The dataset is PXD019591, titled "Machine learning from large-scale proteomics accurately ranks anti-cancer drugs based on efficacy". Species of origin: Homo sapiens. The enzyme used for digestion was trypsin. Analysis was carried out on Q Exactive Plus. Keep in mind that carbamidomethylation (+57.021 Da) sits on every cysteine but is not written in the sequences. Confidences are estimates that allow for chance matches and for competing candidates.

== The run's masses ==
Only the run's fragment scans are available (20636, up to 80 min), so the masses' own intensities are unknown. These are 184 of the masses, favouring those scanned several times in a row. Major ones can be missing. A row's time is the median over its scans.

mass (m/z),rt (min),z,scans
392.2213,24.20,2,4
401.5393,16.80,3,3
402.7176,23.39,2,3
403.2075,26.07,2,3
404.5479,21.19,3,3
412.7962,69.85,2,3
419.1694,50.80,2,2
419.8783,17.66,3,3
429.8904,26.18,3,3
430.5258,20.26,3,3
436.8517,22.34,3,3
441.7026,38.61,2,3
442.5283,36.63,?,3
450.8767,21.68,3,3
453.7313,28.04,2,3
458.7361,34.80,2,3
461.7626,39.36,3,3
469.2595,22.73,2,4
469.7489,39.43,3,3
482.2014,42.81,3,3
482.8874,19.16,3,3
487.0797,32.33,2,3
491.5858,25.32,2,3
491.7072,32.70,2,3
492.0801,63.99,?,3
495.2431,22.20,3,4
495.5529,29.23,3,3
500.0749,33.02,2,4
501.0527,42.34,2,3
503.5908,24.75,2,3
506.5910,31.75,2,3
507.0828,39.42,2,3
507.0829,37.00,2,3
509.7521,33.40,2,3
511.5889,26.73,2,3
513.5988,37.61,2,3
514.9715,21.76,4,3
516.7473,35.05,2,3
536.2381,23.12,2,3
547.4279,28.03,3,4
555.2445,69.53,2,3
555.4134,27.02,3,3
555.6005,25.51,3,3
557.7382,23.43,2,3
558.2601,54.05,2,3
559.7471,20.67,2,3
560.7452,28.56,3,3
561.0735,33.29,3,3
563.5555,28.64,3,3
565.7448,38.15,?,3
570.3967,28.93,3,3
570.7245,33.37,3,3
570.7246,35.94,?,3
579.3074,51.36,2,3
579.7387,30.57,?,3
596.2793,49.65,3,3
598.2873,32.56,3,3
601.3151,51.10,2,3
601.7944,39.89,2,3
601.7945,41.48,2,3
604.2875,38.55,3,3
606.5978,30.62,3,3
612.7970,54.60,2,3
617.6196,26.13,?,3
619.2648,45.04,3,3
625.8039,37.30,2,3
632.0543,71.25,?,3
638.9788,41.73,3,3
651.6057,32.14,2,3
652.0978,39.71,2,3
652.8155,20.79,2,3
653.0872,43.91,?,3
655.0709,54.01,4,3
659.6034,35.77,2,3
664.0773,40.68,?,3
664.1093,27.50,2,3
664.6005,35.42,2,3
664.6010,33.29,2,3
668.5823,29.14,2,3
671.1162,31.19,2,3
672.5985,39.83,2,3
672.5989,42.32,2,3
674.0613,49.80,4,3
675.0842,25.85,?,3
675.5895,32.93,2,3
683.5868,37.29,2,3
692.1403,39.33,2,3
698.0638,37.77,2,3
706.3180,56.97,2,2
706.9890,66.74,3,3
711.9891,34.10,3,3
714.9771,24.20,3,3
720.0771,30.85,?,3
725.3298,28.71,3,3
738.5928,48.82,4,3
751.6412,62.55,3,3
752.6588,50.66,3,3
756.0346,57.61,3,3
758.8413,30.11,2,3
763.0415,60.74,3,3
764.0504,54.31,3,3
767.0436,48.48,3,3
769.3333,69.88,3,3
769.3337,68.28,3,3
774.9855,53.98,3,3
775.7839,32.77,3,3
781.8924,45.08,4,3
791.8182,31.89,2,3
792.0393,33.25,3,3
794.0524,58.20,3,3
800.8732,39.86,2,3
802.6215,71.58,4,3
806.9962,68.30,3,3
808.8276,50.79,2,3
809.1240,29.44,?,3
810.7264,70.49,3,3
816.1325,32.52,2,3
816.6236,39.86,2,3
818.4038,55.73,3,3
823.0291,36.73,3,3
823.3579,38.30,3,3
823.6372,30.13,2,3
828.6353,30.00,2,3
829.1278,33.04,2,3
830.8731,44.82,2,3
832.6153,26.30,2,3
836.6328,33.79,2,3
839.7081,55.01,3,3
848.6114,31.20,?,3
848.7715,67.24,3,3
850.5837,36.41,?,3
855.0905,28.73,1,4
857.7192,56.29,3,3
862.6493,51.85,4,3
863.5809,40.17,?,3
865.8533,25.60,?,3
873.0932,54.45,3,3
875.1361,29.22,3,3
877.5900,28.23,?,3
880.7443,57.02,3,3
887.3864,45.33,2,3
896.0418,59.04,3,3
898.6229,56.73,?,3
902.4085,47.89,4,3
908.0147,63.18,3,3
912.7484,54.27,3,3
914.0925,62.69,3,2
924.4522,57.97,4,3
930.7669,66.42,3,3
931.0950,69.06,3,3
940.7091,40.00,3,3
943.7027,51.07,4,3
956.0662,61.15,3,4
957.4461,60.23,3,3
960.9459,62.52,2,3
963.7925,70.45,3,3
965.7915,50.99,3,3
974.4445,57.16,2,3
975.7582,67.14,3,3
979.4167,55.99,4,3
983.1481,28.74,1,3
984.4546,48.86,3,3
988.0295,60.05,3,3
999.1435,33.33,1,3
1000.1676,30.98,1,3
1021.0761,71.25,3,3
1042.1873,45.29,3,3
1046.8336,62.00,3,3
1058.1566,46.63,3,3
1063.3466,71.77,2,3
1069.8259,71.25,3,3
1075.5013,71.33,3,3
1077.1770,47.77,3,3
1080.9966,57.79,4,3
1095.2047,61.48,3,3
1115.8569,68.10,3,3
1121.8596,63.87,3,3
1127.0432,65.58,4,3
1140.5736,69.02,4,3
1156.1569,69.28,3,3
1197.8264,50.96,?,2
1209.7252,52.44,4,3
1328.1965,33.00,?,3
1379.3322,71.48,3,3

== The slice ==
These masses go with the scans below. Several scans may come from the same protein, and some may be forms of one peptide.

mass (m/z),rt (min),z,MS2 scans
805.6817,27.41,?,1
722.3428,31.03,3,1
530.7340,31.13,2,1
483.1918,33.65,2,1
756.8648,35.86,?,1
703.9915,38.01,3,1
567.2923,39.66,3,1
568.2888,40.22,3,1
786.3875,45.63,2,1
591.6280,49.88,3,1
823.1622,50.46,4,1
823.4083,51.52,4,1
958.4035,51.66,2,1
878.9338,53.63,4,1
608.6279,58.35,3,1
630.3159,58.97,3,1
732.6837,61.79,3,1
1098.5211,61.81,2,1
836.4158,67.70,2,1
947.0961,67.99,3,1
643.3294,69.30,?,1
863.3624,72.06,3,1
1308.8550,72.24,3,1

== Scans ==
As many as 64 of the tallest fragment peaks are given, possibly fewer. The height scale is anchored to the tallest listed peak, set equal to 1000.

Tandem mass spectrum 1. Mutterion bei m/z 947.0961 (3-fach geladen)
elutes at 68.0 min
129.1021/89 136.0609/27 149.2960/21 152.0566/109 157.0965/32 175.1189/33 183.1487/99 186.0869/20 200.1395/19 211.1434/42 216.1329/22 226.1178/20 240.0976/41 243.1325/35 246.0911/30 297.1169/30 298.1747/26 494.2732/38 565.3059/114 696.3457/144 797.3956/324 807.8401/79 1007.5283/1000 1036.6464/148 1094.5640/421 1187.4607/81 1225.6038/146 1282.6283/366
Peptide call: SKTS[+79.9663]TEDLMNLEQGMSPITMATFAR [low, 40%] / SKT[+79.9663]STEDLMNLEQGMSPITMATFAR [very low, 25%] / SKTST[+79.9663]EDLMNLEQGMSPITMATFAR [very low, 20%] / S[+79.9663]KTSTEDLMNLEQGMSPITMATFAR [very low, 5%]
Ions assigned (best match): 1007.53 y9 | 1094.56 y10 | 1282.63 y12 | 797.40 y7 | 1225.60 y11 | 696.35 y6 | 565.31 y5 | 183.15 internal-PI-CO | 1187.46 b10 | 807.84 b14 2+ | 211.14 internal-PI | 494.27 y4 | 243.13 internal-LE | 175.12 y1 | 246.09 internal-MN | 298.17 internal-SPI | 216.13 b2 | 186.09 internal-QG

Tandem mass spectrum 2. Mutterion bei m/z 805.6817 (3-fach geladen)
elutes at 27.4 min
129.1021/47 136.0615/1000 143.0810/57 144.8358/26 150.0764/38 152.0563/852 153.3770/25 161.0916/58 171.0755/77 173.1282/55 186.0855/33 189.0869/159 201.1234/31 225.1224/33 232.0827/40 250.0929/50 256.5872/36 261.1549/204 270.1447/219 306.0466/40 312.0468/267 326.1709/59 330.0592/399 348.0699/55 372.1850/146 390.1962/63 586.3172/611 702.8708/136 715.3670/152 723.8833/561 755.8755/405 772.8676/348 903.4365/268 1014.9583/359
Peptide call: STVTGERQS[+79.9663]GDGQESTEPVENK [very low, 35%] / STVT[+79.9663]GERQSGDGQESTEPVENK [very low, 35%] / S[+79.9663]TVTGERQSGDGQESTEPVENK [very low, 5%] / ST[+79.9663]VTGERQSGDGQESTEPVENK [very low, 5%] / another sequence or form [very low, 20%]
Ions assigned (best match): 586.32 y5 | 903.44 y8 | 270.14 b3-H2O | 261.15 y2 | 189.09 b2 | 715.37 y6 | 372.19 y3-H2O | 171.08 b2-H2O | 390.20 y3 | 326.17 internal-EPV | 161.09 a2 | 129.10 y1-H2O

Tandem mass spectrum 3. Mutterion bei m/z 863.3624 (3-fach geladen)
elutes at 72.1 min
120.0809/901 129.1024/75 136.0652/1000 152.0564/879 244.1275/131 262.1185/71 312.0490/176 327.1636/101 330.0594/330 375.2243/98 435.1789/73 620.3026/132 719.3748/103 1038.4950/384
Peptide call: IMQS[+79.9663]SSEVGYDAMAGDFVNMVEK [very low, 15%] / IMQSS[+79.9663]SEVGYDAMAGDFVNMVEK [very low, 15%] / IMQSSS[+79.9663]EVGYDAMAGDFVNMVEK [very low, 15%] / IMQSSSEVGY[+79.9663]DAMAGDFVNMVEK [very low, 10%] / another sequence or form [low, 45%]
Ions assigned (best match): 120.08 imm(F) | 1038.50 y9 | 620.30 y5 | 719.37 y6 | 375.22 y3 | 129.10 y1-H2O

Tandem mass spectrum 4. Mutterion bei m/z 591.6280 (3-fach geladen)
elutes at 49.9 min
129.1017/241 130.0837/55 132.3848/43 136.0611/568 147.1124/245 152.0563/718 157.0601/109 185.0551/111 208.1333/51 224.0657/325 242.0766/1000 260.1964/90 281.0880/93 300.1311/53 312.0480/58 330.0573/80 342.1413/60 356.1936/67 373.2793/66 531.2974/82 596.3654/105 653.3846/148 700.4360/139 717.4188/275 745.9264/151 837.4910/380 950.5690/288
Peptide call: S[+79.9663]DGGANIQLHAQQLLK [high, 99%]
Ions assigned: 242.08 b3-H3PO4 | 837.49 y7 | 950.57 y8 | 717.42 y13 2+ | 147.11 y1 | 129.10 y1-H2O | 745.93 y14 2+ | 653.38 y11 2+ | 700.44 y6 | 185.06 b2-H3PO4 | 596.37 y10 2+ | 260.20 y2 | 356.19 internal-NIQ | 373.28 y3 | 130.08 y1-NH3 | 300.13 internal-GGAN

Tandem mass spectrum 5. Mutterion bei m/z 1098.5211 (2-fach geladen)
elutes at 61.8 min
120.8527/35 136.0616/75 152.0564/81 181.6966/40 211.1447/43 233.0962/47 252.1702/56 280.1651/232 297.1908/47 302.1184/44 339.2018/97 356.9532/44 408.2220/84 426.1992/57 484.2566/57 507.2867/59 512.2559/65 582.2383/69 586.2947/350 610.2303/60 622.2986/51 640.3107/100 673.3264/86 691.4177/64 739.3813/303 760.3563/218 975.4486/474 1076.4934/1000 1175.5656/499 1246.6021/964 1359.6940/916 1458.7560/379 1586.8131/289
Peptide call: TMS[+79.9663]PIQVLAVTGSASSPEQGR [high, 98%]
Ions assigned: 1076.49 y11 | 1246.60 y13 | 1359.69 y14 | 1175.57 y12 | 975.45 y10 | 1458.76 y15 | 586.29 y5 | 739.38 b7-H3PO4 | 1586.81 y16 | 760.36 y7 | 640.31 b6-H3PO4 | 339.20 internal-PIQ | 673.33 y6 | 582.24 a5 | 512.26 b5-H3PO4 | 610.23 b5 | 233.10 b2 | 302.12 b3-H3PO4 | 211.14 internal-PI

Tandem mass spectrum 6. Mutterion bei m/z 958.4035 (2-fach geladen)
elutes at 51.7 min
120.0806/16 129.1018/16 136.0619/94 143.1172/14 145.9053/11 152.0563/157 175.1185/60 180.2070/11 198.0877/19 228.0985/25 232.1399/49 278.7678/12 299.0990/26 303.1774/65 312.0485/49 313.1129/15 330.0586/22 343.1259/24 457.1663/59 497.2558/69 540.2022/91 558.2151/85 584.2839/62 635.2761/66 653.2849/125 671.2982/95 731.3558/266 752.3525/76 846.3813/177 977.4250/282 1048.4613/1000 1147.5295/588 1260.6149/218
Peptide call: SAS[+79.9663]DNTLVAMDFSGHAGR [medium, 65%] / S[+79.9663]ASDNTLVAMDFSGHAGR [very low, 30%]
Ions assigned (best match): 1048.46 y10 | 1147.53 y11 | 977.43 y9 | 731.36 y7 | 1260.61 y12 | 846.38 y8 | 671.30 b7-H3PO4 | 558.22 b6-H3PO4 | 497.26 y5 | 303.18 y3 | 584.28 y6 | 175.12 y1 | 457.17 b5-H3PO4 | 232.14 y2 | 228.10 b3-H3PO4 | 343.13 b4-H3PO4 | 120.08 imm(F)

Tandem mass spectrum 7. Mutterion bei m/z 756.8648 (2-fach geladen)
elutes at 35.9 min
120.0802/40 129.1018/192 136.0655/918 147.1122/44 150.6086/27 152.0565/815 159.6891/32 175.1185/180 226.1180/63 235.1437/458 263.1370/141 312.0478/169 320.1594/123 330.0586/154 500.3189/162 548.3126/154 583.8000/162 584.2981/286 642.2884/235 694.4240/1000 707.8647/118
Peptide call: YVGFGNT[+79.9663]PPPQKK [fairly high, 90%]
Ions assigned: 694.42 y6 | 235.14 a2 | 129.10 y1-H2O | 500.32 y4 | 263.14 b2 | 320.16 b3 | 707.86 parent-H3PO4 2+ | 147.11 y1 | 120.08 imm(F)

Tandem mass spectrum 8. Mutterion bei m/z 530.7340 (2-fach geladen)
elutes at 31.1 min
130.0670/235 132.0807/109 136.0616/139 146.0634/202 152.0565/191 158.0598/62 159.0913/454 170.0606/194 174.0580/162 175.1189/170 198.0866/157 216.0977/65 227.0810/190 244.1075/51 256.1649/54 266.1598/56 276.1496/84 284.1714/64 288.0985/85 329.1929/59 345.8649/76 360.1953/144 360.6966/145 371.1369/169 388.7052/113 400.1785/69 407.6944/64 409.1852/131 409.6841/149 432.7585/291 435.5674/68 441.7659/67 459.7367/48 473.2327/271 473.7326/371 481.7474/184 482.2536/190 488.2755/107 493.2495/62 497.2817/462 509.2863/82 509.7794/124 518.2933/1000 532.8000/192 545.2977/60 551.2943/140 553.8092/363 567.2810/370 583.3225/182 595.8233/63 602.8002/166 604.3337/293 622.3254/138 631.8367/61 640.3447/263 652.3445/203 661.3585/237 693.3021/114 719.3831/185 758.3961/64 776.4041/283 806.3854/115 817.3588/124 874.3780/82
Peptide call: WGPAS[+79.9663]PTHK [medium, 75%] / WGPASPT[+79.9663]HK [very low, 25%]
Ions assigned (best match): 159.09 imm(W) | 776.40 y8-H3PO4 | 482.25 parent-H3PO4 2+ isotope | 719.38 y7-H3PO4 | 481.75 parent-H3PO4 2+ | 360.20 y7-H3PO4 2+ | 551.29 y5-H3PO4 | 622.33 y6-H3PO4 | 409.19 y7 2+ | 817.36 y7 | 388.71 y8-H3PO4 2+ | 276.15 y5-H3PO4 2+ | 874.38 y8 | 400.18 y7-H2O 2+ | 284.17 y2 | 266.16 y2-H2O | 244.11 b2

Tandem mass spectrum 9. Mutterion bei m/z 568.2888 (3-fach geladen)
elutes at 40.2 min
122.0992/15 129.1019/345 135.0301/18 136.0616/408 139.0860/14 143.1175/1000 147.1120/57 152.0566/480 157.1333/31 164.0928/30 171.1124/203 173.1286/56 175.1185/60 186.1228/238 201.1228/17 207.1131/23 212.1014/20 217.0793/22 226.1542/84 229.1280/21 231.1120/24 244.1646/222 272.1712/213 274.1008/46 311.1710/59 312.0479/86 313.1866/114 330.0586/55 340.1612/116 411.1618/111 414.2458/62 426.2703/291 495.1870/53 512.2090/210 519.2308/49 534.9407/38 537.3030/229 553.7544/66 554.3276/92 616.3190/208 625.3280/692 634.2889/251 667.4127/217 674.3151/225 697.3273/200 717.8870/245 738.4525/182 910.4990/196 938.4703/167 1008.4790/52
Peptide call: GLGKPGGQGDAIQLS[+79.9663]PK [high, 99%]
Ions assigned: 143.12 a2 | 625.33 y13-H3PO4 2+ | 129.10 y1-H2O | 426.27 y4-H3PO4 | 634.29 y5-H2O | 717.89 y15-H3PO4 2+ | 186.12 internal-GK | 674.32 y13 2+ | 244.16 y2 | 667.41 y6-H3PO4 | 512.21 internal-PGGQGD | 171.11 b2 | 910.50 y9-H3PO4 | 738.45 y7-H3PO4 | 938.47 b11 | 340.16 internal-PGGQ | 313.19 y3-H3PO4 | 411.16 y3 | 554.33 y5-H3PO4 | 226.15 y2-H2O | 147.11 y1 | 1008.48 y9 | 212.10 internal-PGG

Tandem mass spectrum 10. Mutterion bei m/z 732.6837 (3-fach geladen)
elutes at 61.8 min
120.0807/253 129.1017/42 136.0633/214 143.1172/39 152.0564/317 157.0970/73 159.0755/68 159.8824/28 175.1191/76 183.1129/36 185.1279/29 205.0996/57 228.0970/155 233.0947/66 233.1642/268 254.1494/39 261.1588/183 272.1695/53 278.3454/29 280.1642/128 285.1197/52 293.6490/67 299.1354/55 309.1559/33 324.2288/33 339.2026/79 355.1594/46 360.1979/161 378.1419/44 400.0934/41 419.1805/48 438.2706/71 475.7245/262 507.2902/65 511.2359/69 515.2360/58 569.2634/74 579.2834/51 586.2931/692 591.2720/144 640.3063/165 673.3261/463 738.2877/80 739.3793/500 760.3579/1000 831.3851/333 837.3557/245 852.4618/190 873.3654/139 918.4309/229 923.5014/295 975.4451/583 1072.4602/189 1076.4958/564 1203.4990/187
The same neutral mass as scan 5, at another charge and at about the same time. Recurring here: scan 5's b2, y5, y6, y7, y10 and y11.
Peptide call: TMS[+79.9663]PIQVLAVTGSASSPEQGR [fairly high, 95%]
Ions assigned: 760.36 y7 | 586.29 y5 | 975.45 y10 | 1076.50 y11 | 739.38 b7-H3PO4 | 673.33 y6 | 923.50 b9-H3PO4 | 837.36 b7 | 918.43 y9 | 852.46 b8-H3PO4 | 640.31 b6-H3PO4 | 360.20 y3 | 738.29 b6 | 339.20 internal-PIQ | 175.12 y1 | 569.26 y5-NH3 | 438.27 internal-PIQV | 159.08 internal-TG | 293.65 y5 2+ | 233.09 b2 | 205.10 a2 | 579.28 y12-H2O 2+ | 355.16 internal-PEQ | 378.14 internal-S[+79.9663]PI | 400.09 b3 | 185.13 internal-LA

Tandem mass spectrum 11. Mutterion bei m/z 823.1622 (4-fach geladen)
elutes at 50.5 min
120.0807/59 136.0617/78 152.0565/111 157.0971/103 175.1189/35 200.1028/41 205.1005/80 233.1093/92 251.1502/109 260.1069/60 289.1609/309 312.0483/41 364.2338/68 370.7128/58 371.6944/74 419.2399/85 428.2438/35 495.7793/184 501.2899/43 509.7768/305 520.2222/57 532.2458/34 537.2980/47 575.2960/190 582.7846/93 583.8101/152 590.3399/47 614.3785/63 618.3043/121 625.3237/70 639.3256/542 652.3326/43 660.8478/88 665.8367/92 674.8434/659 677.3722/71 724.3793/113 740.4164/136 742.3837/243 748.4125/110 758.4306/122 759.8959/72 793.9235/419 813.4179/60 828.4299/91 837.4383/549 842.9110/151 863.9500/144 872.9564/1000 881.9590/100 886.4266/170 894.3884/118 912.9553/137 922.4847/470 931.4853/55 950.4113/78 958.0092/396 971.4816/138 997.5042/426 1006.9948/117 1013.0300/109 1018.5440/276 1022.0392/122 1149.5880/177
Peptide call: IHIHLGSPYMQAVASPVRPAS[+79.9663]PSAPLQDNR [high, 99%]
Ions assigned: 872.96 y17-H3PO4 2+ | 674.84 b12 2+ | 837.44 y16-H3PO4 2+ | 639.33 b11 2+ | 922.48 y18-H3PO4 2+ | 997.50 y9 | 793.92 y15-H3PO4 2+ | 958.01 y19-H3PO4 2+ | 289.16 y2 | 509.78 b9 2+ | 1018.54 b9 | 742.38 y6 | 575.30 b10 2+ | 1149.59 b10 | 886.43 y16 2+ | 842.91 y15 2+ | 971.48 y18 2+ | 740.42 b7-H2O | 758.43 b7 | 1022.04 y20-H3PO4 2+ | 1006.99 y19 2+ | 724.38 b13 2+ | 251.15 b2 | 665.84 b12-H2O 2+ | 419.24 b8-H2O 2+ | 371.69 y6 2+ | 759.90 b14 2+ | 364.23 b3 | 614.38 b5 | 813.42 y7 | 260.11 internal-MQ | 370.71 b7-H2O 2+ | 520.22 internal-PYMQ | 501.29 b4 | 200.10 internal-QA | 428.24 b8 2+ | 175.12 y1 | 532.25 y4

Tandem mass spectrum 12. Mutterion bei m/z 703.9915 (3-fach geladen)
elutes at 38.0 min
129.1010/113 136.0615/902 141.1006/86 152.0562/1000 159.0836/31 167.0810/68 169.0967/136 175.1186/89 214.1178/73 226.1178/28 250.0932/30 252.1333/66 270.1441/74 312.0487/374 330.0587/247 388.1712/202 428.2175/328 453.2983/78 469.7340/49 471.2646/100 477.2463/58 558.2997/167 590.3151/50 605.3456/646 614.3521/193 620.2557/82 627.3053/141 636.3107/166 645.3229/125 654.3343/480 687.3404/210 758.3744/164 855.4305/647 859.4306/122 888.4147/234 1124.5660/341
Peptide call: ASPSS[+79.9663]PEHLPATPAESPAQR [low, 40%] / AS[+79.9663]PSSPEHLPATPAESPAQR [very low, 35%] / ASPS[+79.9663]SPEHLPATPAESPAQR [very low, 15%]
Ions assigned (best match): 855.43 y8 | 1124.57 y11 | 428.22 y8 2+ | 888.41 b9-H3PO4 | 687.34 y6 | 388.17 b8-H3PO4 2+ | 558.30 y5 | 758.37 y7 | 471.26 y4 | 175.12 y1 | 270.14 internal-PAT | 252.13 internal-PAT-H2O | 477.25 internal-PEHL | 469.73 y9-H2O 2+

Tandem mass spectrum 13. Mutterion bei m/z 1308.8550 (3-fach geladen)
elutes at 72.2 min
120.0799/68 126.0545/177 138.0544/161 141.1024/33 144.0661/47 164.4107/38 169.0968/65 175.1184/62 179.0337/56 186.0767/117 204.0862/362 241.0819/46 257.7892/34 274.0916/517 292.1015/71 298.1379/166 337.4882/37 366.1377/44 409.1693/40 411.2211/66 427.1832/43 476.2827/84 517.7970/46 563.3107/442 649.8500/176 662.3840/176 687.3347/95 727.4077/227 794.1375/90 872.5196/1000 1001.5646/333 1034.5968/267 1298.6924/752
Peptide call: LIS[+79.9663]DFEDT[+79.9663]DGEGGAY[+79.9663]TDNELDEPAEEPLVSSITR [very low, 25%] / LIS[+79.9663]DFEDT[+79.9663]DGEGGAYT[+79.9663]DNELDEPAEEPLVSSITR [very low, 25%] / LIS[+79.9663]DFEDTDGEGGAY[+79.9663]T[+79.9663]DNELDEPAEEPLVSSITR [very low, 25%] / LISDFEDT[+79.9663]DGEGGAY[+79.9663]T[+79.9663]DNELDEPAEEPLVSSITR [very low, 10%] / another sequence or form [very low, 15%]
Ions assigned (best match): 872.52 y8 | 1298.69 y12 | 563.31 y5 | 1001.56 y9 | 649.85 y12 2+ | 662.38 y6 | 298.14 internal-EPA | 687.33 b6-H3PO4 | 476.28 y4 | 120.08 imm(F) | 411.22 b4-H3PO4 | 169.10 internal-PA | 175.12 y1 | 427.18 internal-EPAE | 141.10 internal-PA-CO

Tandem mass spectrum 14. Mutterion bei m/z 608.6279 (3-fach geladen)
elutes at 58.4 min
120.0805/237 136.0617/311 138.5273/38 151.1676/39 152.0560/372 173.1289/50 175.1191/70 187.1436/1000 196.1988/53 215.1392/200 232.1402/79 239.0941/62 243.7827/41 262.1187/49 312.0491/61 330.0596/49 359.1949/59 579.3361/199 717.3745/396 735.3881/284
Peptide call: TLSDFNSLISS[+79.9663]PHLGR [medium, 70%] / TLSDFNSLIS[+79.9663]SPHLGR [very low, 20%]
Ions assigned (best match): 187.14 a2 | 735.39 y7-H3PO4 | 120.08 imm(F) | 215.14 b2 | 579.34 y5 | 232.14 y2 | 175.12 y1 | 262.12 internal-FN

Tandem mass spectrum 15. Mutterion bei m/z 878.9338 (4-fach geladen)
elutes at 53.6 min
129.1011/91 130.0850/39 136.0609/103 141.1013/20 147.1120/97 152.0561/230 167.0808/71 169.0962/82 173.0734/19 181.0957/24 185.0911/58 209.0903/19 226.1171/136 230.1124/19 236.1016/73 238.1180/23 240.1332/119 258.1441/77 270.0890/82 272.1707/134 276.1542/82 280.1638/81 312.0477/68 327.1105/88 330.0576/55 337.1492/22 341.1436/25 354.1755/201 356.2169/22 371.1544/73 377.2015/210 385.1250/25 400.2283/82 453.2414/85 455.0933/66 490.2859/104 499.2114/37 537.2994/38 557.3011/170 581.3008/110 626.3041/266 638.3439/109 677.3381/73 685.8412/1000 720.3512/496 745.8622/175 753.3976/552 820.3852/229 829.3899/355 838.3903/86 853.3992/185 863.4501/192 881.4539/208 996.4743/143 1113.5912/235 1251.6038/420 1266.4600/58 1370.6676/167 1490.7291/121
Peptide call: QTPT[+79.9663]PPTTQLPQQVQPSLPAAPSADQPQQQPR [medium, 65%] / QTPTPPTT[+79.9663]QLPQQVQPSLPAAPSADQPQQQPR [very low, 5%] / QT[+79.9663]PTPPTTQLPQQVQPSLPAAPSADQPQQQPR [very low, 5%] / QTPTPPT[+79.9663]TQLPQQVQPSLPAAPSADQPQQQPR [very low, 5%] / another sequence or form [very low, 20%]
Ions assigned (best match): 753.40 y6 | 1251.60 y11 | 626.30 y11 2+ | 377.20 y6 2+ | 881.45 y7 | 354.18 internal-PQQ | 745.86 y14 2+ | 996.47 y8 | 272.17 y2 | 1490.73 y14 | 240.13 internal-PAA | 581.30 internal-PQQVQ | 638.34 internal-PPTTQL | 453.24 internal-PQQV | 400.23 y3 | 371.15 internal-PSAD | 537.30 internal-PSLPAA | 499.21 internal-PSADQ | 341.14 internal-DQP | 230.11 b2

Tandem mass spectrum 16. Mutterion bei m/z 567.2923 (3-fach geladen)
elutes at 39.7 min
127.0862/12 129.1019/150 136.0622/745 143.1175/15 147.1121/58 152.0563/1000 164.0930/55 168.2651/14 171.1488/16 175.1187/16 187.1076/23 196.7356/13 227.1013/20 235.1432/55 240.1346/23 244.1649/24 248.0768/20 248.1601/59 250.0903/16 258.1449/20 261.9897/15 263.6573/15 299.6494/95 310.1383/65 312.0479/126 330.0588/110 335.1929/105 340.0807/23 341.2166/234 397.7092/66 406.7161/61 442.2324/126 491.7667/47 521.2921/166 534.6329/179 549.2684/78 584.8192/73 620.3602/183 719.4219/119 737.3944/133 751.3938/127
Peptide call: KS[+79.9663]REDLTAVVSVSTK [medium, 80%] / KSREDLT[+79.9663]AVVSVSTK [very low, 20%]
Ions assigned (best match): 620.36 y6 | 534.63 parent-H3PO4 3+ | 521.29 y5 | 129.10 y1-H2O | 737.39 y14-H3PO4 2+ | 442.23 b8-H3PO4 2+ | 719.42 y7 | 335.19 y3 | 299.65 b5-H3PO4 2+ | 584.82 b11-H3PO4 2+ | 406.72 b7-H3PO4 2+ | 248.16 y2 | 147.11 y1 | 491.77 b9-H3PO4 2+

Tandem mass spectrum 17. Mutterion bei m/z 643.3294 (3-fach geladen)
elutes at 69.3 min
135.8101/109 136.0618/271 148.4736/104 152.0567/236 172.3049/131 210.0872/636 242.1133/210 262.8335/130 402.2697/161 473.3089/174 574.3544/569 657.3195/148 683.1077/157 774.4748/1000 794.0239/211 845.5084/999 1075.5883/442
Peptide call: S[+79.9663]ATLSGSATNLASLTAALAK [very low, 35%] / SATLSGS[+79.9663]ATNLASLTAALAK [very low, 20%] / SATLS[+79.9663]GSATNLASLTAALAK [very low, 15%] / SAT[+79.9663]LSGSATNLASLTAALAK [very low, 15%] / another sequence or form [very low, 15%]
Ions assigned (best match): 774.47 y8 | 845.51 y9 | 574.35 y6 | 242.11 b3-H3PO4 | 473.31 y5 | 402.27 y4 | 657.32 b8-H3PO4

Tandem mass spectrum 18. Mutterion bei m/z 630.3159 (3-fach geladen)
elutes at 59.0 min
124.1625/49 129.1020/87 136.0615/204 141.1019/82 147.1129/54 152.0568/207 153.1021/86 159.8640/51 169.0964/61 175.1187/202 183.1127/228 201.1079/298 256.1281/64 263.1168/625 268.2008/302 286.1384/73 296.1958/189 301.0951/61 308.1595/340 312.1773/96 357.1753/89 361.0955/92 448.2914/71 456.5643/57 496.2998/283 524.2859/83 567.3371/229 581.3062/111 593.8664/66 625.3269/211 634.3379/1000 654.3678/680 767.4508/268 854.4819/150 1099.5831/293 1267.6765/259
Peptide call: LS[+79.9663]LPMPASGTSLSAAIHR [high, 99%]
Ions assigned: 634.34 y13 2+ | 654.37 y6 | 1099.58 y11 | 496.30 y4 | 767.45 y7 | 1267.68 y13 | 567.34 y5 | 183.11 b2-H3PO4 | 175.12 y1 | 296.20 b3-H3PO4 | 854.48 y8 | 312.18 y2 | 524.29 b5-H3PO4 | 141.10 internal-PA-CO | 256.13 internal-PAS | 169.10 internal-PA

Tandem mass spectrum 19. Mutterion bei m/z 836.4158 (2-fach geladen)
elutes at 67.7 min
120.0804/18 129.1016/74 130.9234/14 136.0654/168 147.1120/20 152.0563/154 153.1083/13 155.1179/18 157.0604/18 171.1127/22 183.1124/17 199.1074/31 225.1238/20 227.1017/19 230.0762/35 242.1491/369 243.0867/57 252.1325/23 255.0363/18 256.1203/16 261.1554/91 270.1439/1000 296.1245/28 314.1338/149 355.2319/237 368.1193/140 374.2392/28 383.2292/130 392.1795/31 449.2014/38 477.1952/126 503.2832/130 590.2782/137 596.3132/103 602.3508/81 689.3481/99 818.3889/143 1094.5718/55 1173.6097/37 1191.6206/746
Peptide call: SS[+79.9663]LLPTDYLVEINK [medium, 75%] / S[+79.9663]SLLPTDYLVEINK [very low, 25%]
Ions assigned (best match): 270.14 b3-H3PO4 | 1191.62 y10 | 314.13 internal-PTD | 368.12 b3 | 590.28 internal-PTDYL | 383.23 b4-H3PO4 | 503.28 y4 | 477.20 internal-PTDY | 596.31 y10 2+ | 689.35 internal-PTDYLV | 261.16 y2 | 602.35 y5 | 129.10 y1-H2O | 1094.57 y9 | 1173.61 y10-H2O | 392.18 internal-DYL | 199.11 internal-PT | 296.12 internal-PTD-H2O | 374.24 y3 | 171.11 internal-PT-CO | 147.11 y1 | 157.06 b2-H3PO4 | 255.04 b2

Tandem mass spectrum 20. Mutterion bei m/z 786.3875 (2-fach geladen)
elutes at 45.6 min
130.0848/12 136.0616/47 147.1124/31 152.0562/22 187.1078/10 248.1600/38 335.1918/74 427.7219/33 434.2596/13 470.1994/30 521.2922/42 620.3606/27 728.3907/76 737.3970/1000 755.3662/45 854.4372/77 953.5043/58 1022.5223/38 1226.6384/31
Peptide call: S[+79.9663]REDLTAVVSVSTK [fairly high, 90%] / SREDLT[+79.9663]AVVSVSTK [very low, 10%]
Ions assigned (best match): 737.40 parent-H3PO4 2+ | 854.44 b8-H3PO4 | 335.19 y3 | 953.50 b9-H3PO4 | 755.37 b7-H3PO4 | 521.29 y5 | 248.16 y2 | 427.72 b8-H3PO4 2+ | 1226.64 b12-H3PO4 | 147.11 y1 | 470.20 b4-H3PO4 | 620.36 y6 | 434.26 y4 | 130.08 y1-NH3 | 187.11 internal-VS

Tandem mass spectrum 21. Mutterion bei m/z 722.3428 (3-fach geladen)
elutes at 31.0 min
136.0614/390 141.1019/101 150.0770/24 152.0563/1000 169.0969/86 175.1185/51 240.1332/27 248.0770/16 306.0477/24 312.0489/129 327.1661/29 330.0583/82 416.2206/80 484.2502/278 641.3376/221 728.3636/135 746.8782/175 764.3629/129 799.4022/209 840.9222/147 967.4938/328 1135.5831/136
Peptide call: TPADRGPS[+79.9663]PAPAPAASPQPGSR [low, 45%] / T[+79.9663]PADRGPSPAPAPAASPQPGSR [low, 45%]
Ions assigned (best match): 967.49 y10 | 484.25 y10 2+ | 641.34 y6 | 799.40 y8 | 1135.58 y12 | 728.36 y7 | 764.36 b8-H3PO4 | 141.10 internal-PA-CO | 169.10 internal-PA | 416.22 y4 | 175.12 y1 | 327.17 internal-PAAS | 240.13 internal-APA

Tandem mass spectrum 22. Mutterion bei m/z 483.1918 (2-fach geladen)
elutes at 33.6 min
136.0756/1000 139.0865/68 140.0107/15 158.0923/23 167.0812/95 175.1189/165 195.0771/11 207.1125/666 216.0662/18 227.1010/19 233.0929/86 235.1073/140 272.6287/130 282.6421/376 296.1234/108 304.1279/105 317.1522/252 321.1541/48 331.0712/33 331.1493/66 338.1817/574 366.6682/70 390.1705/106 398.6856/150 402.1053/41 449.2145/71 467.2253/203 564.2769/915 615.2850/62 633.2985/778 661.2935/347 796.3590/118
Peptide call: AYS[+79.9663]PEYR [high, 99%]
Ions assigned: 136.08 imm(Y) | 564.28 y4 | 633.30 y5-H3PO4 | 207.11 a2 | 338.18 y2 | 282.64 y4 2+ | 317.15 y5-H3PO4 2+ | 467.23 y3 | 175.12 y1 | 398.69 y6-H3PO4 2+ | 235.11 b2 | 796.36 y6-H3PO4 | 304.13 b3-H3PO4 | 449.21 y3-H2O | 321.15 y2-NH3 | 402.11 b3 | 331.07 internal-YS[+79.9663] | 158.09 y1-NH3 | 227.10 internal-PE

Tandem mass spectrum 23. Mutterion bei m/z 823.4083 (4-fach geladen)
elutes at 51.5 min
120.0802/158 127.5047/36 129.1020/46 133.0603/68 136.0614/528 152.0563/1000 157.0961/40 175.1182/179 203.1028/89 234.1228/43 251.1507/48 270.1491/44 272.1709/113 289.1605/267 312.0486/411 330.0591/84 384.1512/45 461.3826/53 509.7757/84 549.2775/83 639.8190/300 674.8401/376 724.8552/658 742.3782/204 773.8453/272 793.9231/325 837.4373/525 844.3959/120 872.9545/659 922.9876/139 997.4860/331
Peptide call: IHIHLGSPYMQAVASPVRPAS[+79.9663]PSAPLQDNR via the M+1 peak [medium, 65%] / IHIHLGSPYMQ[+0.9840]AVAS[+79.9663]PVRPASPSAPLQDNR [very low, 20%] / another sequence or form [very low, 15%]
Ions assigned (best match): 872.95 y17-H3PO4 2+ | 837.44 y16-H3PO4 2+ | 674.84 b12 2+ | 793.92 y15-H3PO4 2+ | 289.16 y2 | 742.38 y6 | 175.12 y1 | 509.78 b9 2+ | 251.15 b2

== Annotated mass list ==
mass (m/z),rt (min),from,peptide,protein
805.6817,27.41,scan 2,STVTGERQS[+79.9663]GDGQESTEPVENK (site uncertain),CASC3
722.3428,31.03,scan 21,TPADRGPS[+79.9663]PAPAPAASPQPGSR (site uncertain),ZFPM1
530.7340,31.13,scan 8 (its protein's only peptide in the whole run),WGPAS[+79.9663]PTHK (site uncertain),EPS8L2 (rests on one peptide)
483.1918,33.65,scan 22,AYS[+79.9663]PEYR,TJP2
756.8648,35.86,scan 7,YVGFGNT[+79.9663]PPPQKK,ARFGAP1
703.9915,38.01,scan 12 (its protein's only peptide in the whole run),ASPSS[+79.9663]PEHLPATPAESPAQR (site uncertain),SUDS3 (rests on one peptide)
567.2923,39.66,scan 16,KS[+79.9663]REDLTAVVSVSTK (site uncertain),TJP2
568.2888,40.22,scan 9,GLGKPGGQGDAIQLS[+79.9663]PK,ARHGEF16
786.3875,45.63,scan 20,S[+79.9663]REDLTAVVSVSTK (site uncertain),TJP2
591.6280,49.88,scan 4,S[+79.9663]DGGANIQLHAQQLLK,SIK3
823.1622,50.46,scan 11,IHIHLGSPYMQAVASPVRPAS[+79.9663]PSAPLQDNR,FILIP1L
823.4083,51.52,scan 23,IHIHLGSPYMQAVASPVRPAS[+79.9663]PSAPLQDNR via the M+1 peak (modification uncertain),FILIP1L
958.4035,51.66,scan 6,SAS[+79.9663]DNTLVAMDFSGHAGR (site uncertain),GRB7
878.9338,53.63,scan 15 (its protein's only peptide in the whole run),QTPT[+79.9663]PPTTQLPQQVQPSLPAAPSADQPQQQPR (site uncertain),EP300 (rests on one peptide)
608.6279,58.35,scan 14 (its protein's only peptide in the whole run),TLSDFNSLISS[+79.9663]PHLGR (site uncertain),TULP4 (rests on one peptide)
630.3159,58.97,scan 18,LS[+79.9663]LPMPASGTSLSAAIHR,GRB7
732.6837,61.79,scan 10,TMS[+79.9663]PIQVLAVTGSASSPEQGR,FILIP1L
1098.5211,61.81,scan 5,TMS[+79.9663]PIQVLAVTGSASSPEQGR,FILIP1L
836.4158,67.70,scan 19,SS[+79.9663]LLPTDYLVEINK (site uncertain),UTRN
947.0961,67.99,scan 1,SKTS[+79.9663]TEDLMNLEQGMSPITMATFAR (site uncertain),FILIP1L
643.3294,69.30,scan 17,S[+79.9663]ATLSGSATNLASLTAALAK (site uncertain),KIF13B
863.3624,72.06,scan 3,IMQS[+79.9663]SSEVGYDAMAGDFVNMVEK (only a guess),"HSPD1, if the peptide is right"
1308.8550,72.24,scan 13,LIS[+79.9663]DFEDT[+79.9663]DGEGGAY[+79.9663]TDNELDEPAEEPLVSSITR (only a guess),"TJP2, if the peptide is right"

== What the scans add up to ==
- Scans 1, 5, 10, 11 and 23: 3 peptides of Filamin A-interacting protein 1-like (FILIP1L, Q4L180). These scans cover residues 959-983, 998-1018 and 1062-1091 of its 1135 residues.
- Scans 6 and 18: 2 peptides of Growth factor receptor-bound protein 7 (GRB7, Q14451). These scans cover residues 366-383 and 410-427 of its 532 residues.
- Scans 16, 20 and 22: 3 peptides of Tight junction protein 2 (TJP2, Q9UDY2). These scans cover residues 264-270 and 701-715 of its 1190 residues. Scan 13 may belong here too.